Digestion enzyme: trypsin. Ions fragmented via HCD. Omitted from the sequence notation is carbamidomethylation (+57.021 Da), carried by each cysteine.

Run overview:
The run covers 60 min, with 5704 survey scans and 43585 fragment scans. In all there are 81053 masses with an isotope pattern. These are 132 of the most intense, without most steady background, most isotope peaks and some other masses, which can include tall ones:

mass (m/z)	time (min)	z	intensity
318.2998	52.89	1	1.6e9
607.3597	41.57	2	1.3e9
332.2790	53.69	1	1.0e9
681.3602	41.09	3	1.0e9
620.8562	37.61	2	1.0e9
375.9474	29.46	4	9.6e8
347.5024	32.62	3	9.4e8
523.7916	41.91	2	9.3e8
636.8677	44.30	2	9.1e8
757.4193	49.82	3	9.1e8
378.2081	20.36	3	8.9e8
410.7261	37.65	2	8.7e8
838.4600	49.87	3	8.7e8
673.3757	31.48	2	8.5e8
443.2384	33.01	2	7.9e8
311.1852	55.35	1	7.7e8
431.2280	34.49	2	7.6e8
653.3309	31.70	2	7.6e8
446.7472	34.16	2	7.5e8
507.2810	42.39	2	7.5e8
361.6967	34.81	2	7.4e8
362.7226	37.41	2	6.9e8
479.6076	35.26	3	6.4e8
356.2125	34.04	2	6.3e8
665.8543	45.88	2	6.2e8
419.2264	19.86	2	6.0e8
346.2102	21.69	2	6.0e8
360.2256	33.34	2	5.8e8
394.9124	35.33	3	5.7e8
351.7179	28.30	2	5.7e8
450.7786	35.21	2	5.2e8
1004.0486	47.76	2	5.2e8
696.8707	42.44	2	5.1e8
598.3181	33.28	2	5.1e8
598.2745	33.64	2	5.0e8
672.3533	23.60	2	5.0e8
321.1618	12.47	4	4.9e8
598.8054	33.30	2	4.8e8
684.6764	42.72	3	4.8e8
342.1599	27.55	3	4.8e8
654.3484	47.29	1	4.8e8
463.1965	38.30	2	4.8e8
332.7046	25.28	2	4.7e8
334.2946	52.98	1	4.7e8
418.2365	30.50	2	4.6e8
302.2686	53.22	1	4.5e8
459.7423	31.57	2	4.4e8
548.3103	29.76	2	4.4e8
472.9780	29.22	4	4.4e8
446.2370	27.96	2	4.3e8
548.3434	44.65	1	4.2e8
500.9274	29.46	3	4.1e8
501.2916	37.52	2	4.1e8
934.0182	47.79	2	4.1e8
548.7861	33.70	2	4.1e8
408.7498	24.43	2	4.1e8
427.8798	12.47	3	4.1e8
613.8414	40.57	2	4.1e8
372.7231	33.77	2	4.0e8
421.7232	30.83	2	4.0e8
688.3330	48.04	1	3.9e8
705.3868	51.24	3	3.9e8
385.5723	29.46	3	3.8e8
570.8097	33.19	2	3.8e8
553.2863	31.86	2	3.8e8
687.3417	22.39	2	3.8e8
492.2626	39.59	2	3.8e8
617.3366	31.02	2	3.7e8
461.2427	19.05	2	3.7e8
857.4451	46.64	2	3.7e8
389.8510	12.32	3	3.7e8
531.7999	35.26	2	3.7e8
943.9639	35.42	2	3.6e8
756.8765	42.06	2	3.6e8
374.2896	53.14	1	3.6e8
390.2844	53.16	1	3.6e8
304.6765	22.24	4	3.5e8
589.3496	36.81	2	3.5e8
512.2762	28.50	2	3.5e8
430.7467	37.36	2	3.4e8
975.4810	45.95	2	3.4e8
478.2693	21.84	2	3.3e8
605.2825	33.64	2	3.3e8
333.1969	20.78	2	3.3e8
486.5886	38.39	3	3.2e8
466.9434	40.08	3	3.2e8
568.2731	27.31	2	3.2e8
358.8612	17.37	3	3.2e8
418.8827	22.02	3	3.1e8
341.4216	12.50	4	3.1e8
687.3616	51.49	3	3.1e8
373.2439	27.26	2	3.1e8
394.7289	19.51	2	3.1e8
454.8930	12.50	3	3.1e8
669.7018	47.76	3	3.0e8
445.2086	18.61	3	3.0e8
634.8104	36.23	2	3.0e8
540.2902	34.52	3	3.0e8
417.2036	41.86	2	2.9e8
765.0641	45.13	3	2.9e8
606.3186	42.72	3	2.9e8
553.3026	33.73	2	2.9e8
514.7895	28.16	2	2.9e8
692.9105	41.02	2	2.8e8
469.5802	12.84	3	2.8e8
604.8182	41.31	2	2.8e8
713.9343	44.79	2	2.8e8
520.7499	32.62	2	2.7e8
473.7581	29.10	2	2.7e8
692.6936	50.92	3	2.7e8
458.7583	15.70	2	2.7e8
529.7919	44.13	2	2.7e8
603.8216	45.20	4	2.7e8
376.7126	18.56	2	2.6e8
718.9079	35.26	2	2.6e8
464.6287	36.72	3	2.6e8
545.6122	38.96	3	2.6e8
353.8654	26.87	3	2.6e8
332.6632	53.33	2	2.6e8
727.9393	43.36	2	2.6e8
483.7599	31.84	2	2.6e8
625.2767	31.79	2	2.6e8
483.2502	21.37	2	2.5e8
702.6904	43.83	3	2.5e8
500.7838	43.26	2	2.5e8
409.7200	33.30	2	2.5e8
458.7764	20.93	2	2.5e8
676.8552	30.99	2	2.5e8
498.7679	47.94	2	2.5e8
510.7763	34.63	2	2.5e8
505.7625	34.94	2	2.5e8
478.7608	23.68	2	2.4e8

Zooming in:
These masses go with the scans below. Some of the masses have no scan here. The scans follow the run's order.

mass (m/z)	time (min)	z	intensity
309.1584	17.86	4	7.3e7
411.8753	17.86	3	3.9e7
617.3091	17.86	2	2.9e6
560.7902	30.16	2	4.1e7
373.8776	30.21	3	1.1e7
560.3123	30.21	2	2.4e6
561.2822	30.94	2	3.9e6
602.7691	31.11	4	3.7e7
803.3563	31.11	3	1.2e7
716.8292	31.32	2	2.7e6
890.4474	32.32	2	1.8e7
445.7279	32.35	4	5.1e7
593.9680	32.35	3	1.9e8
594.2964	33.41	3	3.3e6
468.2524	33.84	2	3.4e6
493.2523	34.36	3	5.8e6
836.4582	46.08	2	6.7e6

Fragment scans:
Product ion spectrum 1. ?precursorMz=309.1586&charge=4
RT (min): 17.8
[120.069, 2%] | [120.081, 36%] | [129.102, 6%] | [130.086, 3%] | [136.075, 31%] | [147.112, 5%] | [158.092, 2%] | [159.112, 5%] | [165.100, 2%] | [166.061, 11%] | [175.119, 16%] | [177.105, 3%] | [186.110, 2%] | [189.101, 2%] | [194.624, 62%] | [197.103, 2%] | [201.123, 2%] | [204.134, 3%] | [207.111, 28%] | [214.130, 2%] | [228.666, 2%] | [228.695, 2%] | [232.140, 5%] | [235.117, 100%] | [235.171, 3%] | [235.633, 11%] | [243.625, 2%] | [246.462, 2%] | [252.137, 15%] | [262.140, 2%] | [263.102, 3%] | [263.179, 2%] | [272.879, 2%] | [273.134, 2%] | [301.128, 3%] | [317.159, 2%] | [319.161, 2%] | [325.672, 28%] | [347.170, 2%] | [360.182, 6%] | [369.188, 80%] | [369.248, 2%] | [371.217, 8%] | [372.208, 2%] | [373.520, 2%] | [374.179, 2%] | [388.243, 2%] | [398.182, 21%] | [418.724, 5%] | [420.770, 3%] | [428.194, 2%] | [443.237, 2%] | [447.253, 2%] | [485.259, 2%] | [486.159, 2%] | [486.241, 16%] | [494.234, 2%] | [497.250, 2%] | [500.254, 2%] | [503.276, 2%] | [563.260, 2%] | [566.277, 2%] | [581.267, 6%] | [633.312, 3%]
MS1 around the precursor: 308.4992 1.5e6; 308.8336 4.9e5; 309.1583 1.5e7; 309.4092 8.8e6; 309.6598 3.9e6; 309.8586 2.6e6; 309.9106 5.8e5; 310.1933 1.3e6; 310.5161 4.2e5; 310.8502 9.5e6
Sequence: PHYVSFDGRR
Probability correct: 0.99
Also possible: none
Peak identities: b2 (235.117) | y6++ (369.188) | y3++ (194.624) | immonium F (120.081) | immonium Y (136.075) | y5++ (325.672) | b3 (398.182) | y1 (175.119) | y4-NH3 (486.241) | y4++ (252.137) | y3-NH3 (371.217) | y6-H2O++ (360.182) | y7++ (418.724) | y3+++ (130.086) | y5-NH3 (633.312) | int. HY (301.128) | int. FD (263.102) | y5-NH3++ (317.159) | y8++ (500.254) | int. HY-CO (273.134) | y4-H2O (485.259) | y3-NH3++ (186.110) | b4 (497.250) | int. GR (214.130) | y4-NH3++ (243.625) | y3 (388.243) | y6+++ (246.462) | b5-H2O (566.277) | y1-NH3 (158.092)

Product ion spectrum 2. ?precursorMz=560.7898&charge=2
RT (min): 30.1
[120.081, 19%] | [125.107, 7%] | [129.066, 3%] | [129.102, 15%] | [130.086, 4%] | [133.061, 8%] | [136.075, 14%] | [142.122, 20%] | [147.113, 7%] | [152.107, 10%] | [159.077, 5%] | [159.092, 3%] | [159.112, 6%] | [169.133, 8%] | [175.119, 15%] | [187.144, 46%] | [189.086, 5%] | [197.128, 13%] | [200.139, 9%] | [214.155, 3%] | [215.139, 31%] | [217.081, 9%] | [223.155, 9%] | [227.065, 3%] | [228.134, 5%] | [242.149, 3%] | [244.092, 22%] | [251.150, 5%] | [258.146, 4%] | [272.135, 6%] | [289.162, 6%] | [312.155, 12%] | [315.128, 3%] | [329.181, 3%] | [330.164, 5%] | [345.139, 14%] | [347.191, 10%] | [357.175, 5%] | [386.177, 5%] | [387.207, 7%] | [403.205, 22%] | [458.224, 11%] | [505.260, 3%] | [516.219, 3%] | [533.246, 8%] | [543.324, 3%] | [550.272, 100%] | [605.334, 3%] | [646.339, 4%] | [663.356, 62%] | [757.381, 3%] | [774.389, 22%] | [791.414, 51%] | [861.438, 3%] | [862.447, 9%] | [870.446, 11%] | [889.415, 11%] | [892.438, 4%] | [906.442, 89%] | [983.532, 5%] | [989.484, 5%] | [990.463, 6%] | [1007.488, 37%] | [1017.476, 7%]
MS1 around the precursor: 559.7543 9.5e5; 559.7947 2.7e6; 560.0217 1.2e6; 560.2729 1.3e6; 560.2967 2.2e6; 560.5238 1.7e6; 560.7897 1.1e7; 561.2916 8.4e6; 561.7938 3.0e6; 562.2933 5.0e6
Sequence: LTDQIFNNR
Probability correct: 0.99
Also possible: none
Peak identities: y4 (550.272) | y7 (906.442) | y5 (663.356) | y6 (791.414) | a2 (187.144) | y8 (1007.488) | b2 (215.139) | int. DQ (244.092) | y3 (403.205) | y6-NH3 (774.389) | immonium F (120.081) | y1 (175.119) | int. TDQ (345.139) | b2-H2O (197.128) | b3-H2O (312.155) | y7-NH3 (889.415) | b4 (458.224) | int. TD (217.081) | y4-NH3 (533.246) | y2 (289.162) | y8-NH3 (990.463) | y2-NH3 (272.135) | y3-NH3 (386.177) | b3 (330.164) | int. TD-CO (189.086) | int. DQI (357.175) | y8-H2O (989.484) | int. QI (242.149) | int. QI-CO (214.155)

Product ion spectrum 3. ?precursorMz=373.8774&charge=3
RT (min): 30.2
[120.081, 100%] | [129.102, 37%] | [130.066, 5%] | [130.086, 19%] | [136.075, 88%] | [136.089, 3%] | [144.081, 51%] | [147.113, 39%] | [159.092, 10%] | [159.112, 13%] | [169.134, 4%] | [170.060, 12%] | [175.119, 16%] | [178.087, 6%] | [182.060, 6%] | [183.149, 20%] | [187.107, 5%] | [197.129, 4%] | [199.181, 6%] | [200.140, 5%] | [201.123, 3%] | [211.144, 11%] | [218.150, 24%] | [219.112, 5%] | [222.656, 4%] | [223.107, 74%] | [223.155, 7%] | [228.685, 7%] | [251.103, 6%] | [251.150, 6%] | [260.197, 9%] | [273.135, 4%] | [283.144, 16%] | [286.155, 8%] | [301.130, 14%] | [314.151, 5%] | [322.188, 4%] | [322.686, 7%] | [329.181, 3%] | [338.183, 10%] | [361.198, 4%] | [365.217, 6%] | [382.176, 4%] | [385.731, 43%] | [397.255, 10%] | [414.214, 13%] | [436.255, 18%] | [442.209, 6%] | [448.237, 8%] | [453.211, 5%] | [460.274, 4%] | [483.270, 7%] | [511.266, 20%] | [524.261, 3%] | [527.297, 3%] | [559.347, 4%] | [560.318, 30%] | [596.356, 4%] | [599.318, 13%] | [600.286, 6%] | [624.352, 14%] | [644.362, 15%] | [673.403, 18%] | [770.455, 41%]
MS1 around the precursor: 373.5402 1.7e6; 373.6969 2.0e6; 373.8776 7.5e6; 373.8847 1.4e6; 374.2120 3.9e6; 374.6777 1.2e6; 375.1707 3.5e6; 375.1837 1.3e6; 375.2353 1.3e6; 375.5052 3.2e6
Sequence: VSYPIYHIK
Probability correct: 0.99
Also possible: none
Peak identities: immonium Y (136.075) | y6++ (385.731) | y6 (770.455) | y1 (147.113) | y1-H2O (129.102) | int. PIYH (511.266) | y1-NH3 (130.086) | y5 (673.403) | int. PIYHI (624.352) | int. IYH (414.214) | a2 (159.112) | y3 (397.255) | y2 (260.197) | b2 (187.107) | int. IYHI (527.297)

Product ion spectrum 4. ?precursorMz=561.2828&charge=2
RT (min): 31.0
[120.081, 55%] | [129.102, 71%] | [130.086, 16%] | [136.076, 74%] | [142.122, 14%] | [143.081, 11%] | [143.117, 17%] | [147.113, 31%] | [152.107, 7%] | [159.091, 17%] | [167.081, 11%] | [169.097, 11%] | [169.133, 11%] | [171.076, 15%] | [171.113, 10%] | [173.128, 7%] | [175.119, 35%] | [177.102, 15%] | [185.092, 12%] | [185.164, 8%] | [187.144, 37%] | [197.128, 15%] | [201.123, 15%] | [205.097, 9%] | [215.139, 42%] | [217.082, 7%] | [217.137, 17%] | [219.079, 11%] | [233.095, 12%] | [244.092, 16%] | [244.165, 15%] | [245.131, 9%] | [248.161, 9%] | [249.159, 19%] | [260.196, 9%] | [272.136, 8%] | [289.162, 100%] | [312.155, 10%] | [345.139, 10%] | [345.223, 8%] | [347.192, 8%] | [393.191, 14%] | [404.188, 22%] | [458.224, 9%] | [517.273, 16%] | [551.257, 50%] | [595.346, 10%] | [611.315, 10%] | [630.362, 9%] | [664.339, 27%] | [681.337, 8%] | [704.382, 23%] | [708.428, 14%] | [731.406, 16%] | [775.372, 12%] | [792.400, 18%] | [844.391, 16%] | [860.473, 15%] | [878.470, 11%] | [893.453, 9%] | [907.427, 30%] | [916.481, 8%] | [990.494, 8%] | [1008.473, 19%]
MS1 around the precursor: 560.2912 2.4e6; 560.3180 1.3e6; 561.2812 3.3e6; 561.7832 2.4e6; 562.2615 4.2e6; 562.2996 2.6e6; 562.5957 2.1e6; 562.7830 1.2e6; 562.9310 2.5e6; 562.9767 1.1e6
Compared with scan 2, this peptide measures about 0.99 Da heavier. The peaks in common include that scan's b2, b4, y1 and y2. Moved by the same mass: scan 2's y3 to 404.188, y4 to 551.257, y5 to 664.339, y6 to 792.400, y7 to 907.427.
Sequence: LTDQIFN[Deamidated]NR
Probability correct: 0.98
Also possible: none
Peak identities: y2 (289.162) | immonium F (120.081) | y4 (551.257) | b2 (215.139) | a2 (187.144) | y1 (175.119) | y7 (907.427) | y5 (664.339) | y3 (404.188) | y8 (1008.473) | y6 (792.400) | int. DQ (244.092) | b2-H2O (197.128) | y6-NH3 (775.372) | b3-H2O (312.155) | int. TDQ (345.139) | b4 (458.224) | y2-NH3 (272.136) | int. TD (217.082)

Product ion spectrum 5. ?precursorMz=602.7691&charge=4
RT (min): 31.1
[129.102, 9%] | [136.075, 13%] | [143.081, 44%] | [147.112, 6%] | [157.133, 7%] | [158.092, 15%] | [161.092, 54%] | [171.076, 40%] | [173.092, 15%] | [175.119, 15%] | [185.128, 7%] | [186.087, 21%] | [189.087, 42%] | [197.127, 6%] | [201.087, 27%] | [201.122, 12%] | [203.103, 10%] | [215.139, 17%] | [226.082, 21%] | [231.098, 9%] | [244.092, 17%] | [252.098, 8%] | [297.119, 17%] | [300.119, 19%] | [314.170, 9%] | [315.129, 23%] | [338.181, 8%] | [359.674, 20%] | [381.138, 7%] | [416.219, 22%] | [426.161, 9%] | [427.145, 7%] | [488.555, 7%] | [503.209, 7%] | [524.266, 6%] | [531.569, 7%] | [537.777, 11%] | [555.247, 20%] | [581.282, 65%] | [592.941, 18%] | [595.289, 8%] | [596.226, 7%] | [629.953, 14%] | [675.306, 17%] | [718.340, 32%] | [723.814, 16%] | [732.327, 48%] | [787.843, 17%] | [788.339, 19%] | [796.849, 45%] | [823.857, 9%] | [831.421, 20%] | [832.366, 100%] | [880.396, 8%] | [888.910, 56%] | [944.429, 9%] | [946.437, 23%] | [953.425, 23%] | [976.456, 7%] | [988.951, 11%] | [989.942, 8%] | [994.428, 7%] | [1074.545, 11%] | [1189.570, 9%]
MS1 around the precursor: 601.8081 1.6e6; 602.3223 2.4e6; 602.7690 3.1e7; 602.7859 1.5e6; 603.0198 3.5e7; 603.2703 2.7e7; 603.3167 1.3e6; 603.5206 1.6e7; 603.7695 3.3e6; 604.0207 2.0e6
Sequence: STENAELAENCDKDLHGWYR
Probability correct: 0.99
Also possible: none
Peak identities: y13++ (832.366) | y4 (581.282) | y14++ (888.910) | a2 (161.092) | y11++ (732.327) | y12++ (796.849) | b2 (189.087) | b2-H2O (171.076) | y5 (718.340) | int. AE (201.087) | y15++ (953.425) | int. ENA (315.129) | y6++ (416.219) | int. NA (186.087) | int. EN-H2O (226.082) | y5++ (359.674) | y6 (831.421) | y13+++ (555.247) | y12-NH3++ (788.339) | b3-H2O (300.119) | y14+++ (592.941) | int. ENA-H2O (297.119) | y10++ (675.306) | y12-H2O++ (787.843) | int. EN (244.092) | y11-NH3++ (723.814) | y1 (175.119) | int. AE-CO (173.092) | y1-NH3 (158.092) | immonium Y (136.075) | y8++ (537.777) | y16++ (988.951) | y8 (1074.545) | int. TE-CO (203.103) | int. AEL (314.170) | y13-NH3++ (823.857) | y15-H2O++ (944.429) | int. TE (231.098) | y9 (1189.570) | y14-NH3++ (880.396) | y2 (338.181) | y9++ (595.289) | y12+++ (531.569) | int. LA-CO (157.133) | b5 (503.209) | int. LA (185.128) | y11+++ (488.555) | y3 (524.266)

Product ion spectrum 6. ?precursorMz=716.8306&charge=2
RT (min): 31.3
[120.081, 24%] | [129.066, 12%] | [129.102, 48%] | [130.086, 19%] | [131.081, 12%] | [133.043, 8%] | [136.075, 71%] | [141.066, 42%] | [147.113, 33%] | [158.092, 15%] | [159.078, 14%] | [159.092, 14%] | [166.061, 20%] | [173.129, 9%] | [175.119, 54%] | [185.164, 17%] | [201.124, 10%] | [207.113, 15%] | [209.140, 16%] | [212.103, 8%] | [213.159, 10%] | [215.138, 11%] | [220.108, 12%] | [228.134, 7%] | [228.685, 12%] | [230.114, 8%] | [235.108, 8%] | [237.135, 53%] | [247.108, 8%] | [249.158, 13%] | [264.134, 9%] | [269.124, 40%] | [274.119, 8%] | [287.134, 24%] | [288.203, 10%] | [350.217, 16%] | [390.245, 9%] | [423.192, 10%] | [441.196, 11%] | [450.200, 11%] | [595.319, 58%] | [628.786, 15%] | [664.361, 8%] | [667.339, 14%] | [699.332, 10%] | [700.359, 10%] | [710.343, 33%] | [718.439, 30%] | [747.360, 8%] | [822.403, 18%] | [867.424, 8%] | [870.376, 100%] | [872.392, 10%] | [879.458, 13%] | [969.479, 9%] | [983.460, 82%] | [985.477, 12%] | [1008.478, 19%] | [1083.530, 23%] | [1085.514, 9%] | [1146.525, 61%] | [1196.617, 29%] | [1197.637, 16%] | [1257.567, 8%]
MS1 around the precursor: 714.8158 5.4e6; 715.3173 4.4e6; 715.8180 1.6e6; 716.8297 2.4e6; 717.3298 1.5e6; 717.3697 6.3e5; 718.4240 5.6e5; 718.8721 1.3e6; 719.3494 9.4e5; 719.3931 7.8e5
Sequence: GTQYLCDGSYIR
Probability correct: 0.99
Also possible: none
Peak identities: y7 (870.376) | y8 (983.460) | immonium Y (136.075) | y9 (1146.525) | y5 (595.319) | y1 (175.119) | b2-H2O (141.066) | b3-H2O (269.124) | y6 (710.343) | b3 (287.134) | y10-H2O++ (628.786) | y1-NH3 (158.092) | b2 (159.078) | a2 (131.081) | b4 (450.200) | y2 (288.203) | immonium C(cam) (133.043) | int. TQ-H2O (212.103) | int. TQ (230.114)

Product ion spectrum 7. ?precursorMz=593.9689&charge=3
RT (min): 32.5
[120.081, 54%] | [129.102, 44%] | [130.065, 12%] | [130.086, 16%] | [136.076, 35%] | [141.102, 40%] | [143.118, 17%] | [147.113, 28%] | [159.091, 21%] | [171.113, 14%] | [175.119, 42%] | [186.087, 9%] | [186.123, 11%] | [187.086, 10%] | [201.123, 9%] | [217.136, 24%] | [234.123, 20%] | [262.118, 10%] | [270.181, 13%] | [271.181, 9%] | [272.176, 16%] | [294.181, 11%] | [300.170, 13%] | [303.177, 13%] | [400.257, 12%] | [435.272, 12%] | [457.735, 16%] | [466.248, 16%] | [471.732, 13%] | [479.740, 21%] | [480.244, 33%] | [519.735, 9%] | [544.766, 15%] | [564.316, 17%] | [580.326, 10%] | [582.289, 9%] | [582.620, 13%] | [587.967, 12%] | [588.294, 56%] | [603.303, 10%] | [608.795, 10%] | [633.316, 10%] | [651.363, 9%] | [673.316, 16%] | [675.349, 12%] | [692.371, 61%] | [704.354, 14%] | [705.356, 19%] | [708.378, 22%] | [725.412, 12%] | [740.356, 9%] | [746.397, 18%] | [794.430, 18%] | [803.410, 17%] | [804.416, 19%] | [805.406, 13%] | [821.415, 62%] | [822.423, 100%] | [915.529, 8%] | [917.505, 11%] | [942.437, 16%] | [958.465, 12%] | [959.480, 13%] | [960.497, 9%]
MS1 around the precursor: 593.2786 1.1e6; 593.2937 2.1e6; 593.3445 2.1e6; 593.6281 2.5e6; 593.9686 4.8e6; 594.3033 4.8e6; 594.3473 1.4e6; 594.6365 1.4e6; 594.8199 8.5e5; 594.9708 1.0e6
Sequence: RFYLAGNHEQEFLR
Probability correct: 0.99
Also possible: none
Peak identities: b7 (822.423) | y6 (821.415) | y5 (692.371) | parent-NH3+++ (588.294) | immonium F (120.081) | y1 (175.119) | immonium Y (136.076) | b8++ (480.244) | b6 (708.378) | y7++ (479.740) | b3++ (234.123) | b7-H2O (804.416) | a7 (794.430) | y6-H2O (803.410) | y4 (564.316) | b11++ (673.316) | b9++ (544.766) | b8-NH3++ (471.732) | b7-NH3 (805.406) | b8 (959.480) | y3 (435.272) | y7 (958.465) | parent-H2O+++ (587.967) | y5-NH3 (675.349) | b4 (580.326) | b10++ (608.795) | y2-NH3 (271.181) | b5 (651.363)

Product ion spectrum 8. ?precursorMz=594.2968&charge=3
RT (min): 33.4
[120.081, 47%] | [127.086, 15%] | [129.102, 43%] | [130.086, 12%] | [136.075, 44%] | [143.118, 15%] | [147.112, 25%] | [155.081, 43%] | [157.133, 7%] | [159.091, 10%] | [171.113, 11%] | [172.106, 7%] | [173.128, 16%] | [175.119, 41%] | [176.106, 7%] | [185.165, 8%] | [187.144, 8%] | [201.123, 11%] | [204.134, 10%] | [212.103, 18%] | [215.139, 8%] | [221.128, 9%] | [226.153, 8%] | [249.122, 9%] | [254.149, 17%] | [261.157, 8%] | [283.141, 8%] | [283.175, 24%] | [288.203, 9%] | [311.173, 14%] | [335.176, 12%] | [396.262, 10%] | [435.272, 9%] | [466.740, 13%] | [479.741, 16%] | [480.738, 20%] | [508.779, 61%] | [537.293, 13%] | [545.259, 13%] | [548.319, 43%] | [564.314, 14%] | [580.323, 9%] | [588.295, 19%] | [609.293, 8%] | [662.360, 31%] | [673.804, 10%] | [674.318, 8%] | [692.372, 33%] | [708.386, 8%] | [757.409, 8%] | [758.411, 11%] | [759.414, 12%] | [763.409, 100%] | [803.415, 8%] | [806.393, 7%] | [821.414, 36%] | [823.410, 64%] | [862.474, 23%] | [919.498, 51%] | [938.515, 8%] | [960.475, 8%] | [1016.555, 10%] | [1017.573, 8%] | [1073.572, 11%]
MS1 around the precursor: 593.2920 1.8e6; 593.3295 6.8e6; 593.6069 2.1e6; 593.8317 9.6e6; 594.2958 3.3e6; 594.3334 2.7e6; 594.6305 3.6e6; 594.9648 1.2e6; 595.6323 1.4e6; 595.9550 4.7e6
Relative to scan 7, this peptide measures about 0.98 Da heavier. Shared peaks include that scan's b4, b6, y1, y3, y4, y5, y6 and y7++. Shifted by that mass, divided by the ion's charge: scan 7's b7 to 823.410, b8 to 960.475, b8++ to 480.738, b9++ to 545.259, b10++ to 609.293.
Sequence: RFYLAGN[Deamidated]HEQEFLR
Probability correct: 0.99
Also possible: none
Peak identities: b7 (823.410) | immonium F (120.081) | immonium Y (136.075) | y1 (175.119) | y6 (821.414) | y5 (692.372) | b8++ (480.738) | parent-H2O+++ (588.295) | y7++ (479.741) | y4 (564.314) | b9++ (545.259) | b11++ (673.804) | y3 (435.272) | y2 (288.203) | b4 (580.323) | b8 (960.475) | b6 (708.386) | b10++ (609.293)

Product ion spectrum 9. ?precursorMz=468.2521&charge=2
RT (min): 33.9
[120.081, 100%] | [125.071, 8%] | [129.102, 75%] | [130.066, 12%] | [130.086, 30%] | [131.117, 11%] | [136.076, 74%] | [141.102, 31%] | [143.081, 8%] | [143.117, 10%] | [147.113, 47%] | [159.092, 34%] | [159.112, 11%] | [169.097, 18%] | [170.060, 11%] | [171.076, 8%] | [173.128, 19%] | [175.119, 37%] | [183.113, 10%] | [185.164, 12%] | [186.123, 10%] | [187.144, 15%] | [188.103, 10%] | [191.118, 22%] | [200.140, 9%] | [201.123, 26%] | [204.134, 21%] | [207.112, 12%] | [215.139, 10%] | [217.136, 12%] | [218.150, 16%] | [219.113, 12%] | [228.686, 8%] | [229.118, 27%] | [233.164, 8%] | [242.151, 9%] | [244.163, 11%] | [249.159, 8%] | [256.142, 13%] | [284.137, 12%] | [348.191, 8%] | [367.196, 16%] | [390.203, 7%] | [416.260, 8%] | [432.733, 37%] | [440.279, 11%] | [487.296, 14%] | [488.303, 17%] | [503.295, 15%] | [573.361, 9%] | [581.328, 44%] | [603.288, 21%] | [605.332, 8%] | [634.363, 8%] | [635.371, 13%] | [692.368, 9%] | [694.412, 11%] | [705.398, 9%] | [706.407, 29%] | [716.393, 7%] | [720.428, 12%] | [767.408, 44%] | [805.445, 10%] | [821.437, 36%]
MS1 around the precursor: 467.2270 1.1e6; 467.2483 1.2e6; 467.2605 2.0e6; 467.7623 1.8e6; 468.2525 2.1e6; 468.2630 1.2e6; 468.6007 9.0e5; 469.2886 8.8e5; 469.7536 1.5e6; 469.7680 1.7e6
Sequence: APWLTYGK
Probability correct: 0.90
Also possible: none
Peak identities: y1-H2O (129.102) | immonium Y (136.076) | y1 (147.113) | y5 (581.328) | y6 (767.408) | y7++ (432.733) | immonium W (159.092) | a2 (141.102) | y1-NH3 (130.086) | y2 (204.134) | b2 (169.097) | y3 (367.196) | y2-H2O (186.123)

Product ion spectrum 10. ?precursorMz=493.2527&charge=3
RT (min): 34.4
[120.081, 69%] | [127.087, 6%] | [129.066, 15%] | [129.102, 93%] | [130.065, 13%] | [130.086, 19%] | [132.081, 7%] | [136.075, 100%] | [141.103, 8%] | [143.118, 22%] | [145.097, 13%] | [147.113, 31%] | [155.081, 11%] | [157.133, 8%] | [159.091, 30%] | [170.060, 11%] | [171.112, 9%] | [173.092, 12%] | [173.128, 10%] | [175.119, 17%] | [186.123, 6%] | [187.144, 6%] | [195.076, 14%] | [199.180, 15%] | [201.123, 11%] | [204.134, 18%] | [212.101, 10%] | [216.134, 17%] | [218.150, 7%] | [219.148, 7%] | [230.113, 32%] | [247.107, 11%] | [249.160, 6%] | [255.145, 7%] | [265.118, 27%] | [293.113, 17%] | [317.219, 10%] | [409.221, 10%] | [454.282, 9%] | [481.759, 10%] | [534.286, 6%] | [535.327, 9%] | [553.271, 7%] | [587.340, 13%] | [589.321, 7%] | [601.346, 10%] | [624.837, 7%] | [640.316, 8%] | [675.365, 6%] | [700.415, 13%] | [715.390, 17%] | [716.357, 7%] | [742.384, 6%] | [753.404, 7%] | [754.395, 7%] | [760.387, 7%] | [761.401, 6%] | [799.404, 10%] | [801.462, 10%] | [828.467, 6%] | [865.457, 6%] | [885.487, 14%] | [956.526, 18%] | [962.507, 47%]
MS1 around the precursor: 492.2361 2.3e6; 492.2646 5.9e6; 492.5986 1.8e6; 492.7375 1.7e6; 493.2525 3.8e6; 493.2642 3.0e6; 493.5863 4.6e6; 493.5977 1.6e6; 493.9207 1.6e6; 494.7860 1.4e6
Sequence: TQYEAGLNFHIGK
Probability correct: 0.99
Also possible: none
Peak identities: immonium Y (136.075) | y1-H2O (129.102) | immonium F (120.081) | b2 (230.113) | y1 (147.113) | y1-NH3 (130.086) | y9 (956.526) | y2 (204.134) | y6 (715.390) | y8 (885.487) | y3 (317.219) | y5 (601.346) | b2-H2O (212.101) | y4 (454.282) | y10-H2O++ (534.286) | y2-H2O (186.123) | y7 (828.467)

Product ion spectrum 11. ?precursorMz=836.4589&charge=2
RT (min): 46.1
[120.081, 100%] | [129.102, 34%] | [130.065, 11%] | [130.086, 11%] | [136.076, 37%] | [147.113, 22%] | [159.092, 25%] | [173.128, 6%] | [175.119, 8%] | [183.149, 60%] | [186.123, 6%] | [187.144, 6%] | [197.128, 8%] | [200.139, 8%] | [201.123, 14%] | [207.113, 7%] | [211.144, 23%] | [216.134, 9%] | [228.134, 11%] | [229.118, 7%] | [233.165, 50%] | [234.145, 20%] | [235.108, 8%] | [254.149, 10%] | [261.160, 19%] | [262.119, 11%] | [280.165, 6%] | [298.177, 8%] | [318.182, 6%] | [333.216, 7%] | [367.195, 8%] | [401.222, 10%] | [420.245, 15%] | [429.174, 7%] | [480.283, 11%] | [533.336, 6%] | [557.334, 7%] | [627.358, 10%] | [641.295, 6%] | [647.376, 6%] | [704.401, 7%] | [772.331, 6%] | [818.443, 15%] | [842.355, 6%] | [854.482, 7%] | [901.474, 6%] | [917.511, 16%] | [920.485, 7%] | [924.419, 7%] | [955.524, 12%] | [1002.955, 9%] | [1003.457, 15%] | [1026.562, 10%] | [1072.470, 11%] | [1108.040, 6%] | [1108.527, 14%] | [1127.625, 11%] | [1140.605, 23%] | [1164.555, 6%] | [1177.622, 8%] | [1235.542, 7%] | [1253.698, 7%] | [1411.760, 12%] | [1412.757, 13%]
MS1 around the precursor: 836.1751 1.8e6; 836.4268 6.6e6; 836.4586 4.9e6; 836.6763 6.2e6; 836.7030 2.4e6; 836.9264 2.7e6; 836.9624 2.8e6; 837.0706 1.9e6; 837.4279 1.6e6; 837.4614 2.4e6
Sequence: FIGTINATNLFLGYK
Probability correct: 0.99
Also possible: none
Peak identities: immonium F (120.081) | a2 (233.165) | immonium Y (136.076) | y1-H2O (129.102) | y10 (1140.605) | y1 (147.113) | b2 (261.160) | b8 (818.443) | y13 isotope (1412.757) | y13 (1411.760) | y8 (955.524) | int. IN (228.134) | y1-NH3 (130.086) | y4 (480.283) | y9 (1026.562) | y5 (627.358) | b4-H2O (401.222) | y3 (367.195) | int. IN-CO (200.139) | y11 (1253.698) | y7 (854.482) | b3 (318.182)

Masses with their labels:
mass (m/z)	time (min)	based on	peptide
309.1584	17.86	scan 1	PHYVSFDGRR
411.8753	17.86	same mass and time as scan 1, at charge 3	PHYVSFDGRR
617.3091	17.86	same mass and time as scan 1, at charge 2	PHYVSFDGRR
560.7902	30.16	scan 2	LTDQIFNNR
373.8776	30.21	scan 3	VSYPIYHIK
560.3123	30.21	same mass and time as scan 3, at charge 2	VSYPIYHIK
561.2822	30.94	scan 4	LTDQIFN[Deamidated]NR
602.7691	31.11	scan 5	STENAELAENCDKDLHGWYR
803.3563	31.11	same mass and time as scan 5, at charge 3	STENAELAENCDKDLHGWYR
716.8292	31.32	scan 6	GTQYLCDGSYIR
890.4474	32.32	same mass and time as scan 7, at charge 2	RFYLAGNHEQEFLR
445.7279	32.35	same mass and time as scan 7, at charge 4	RFYLAGNHEQEFLR
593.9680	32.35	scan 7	RFYLAGNHEQEFLR
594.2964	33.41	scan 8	RFYLAGN[Deamidated]HEQEFLR
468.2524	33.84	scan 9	APWLTYGK
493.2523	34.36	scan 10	TQYEAGLNFHIGK
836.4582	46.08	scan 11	FIGTINATNLFLGYK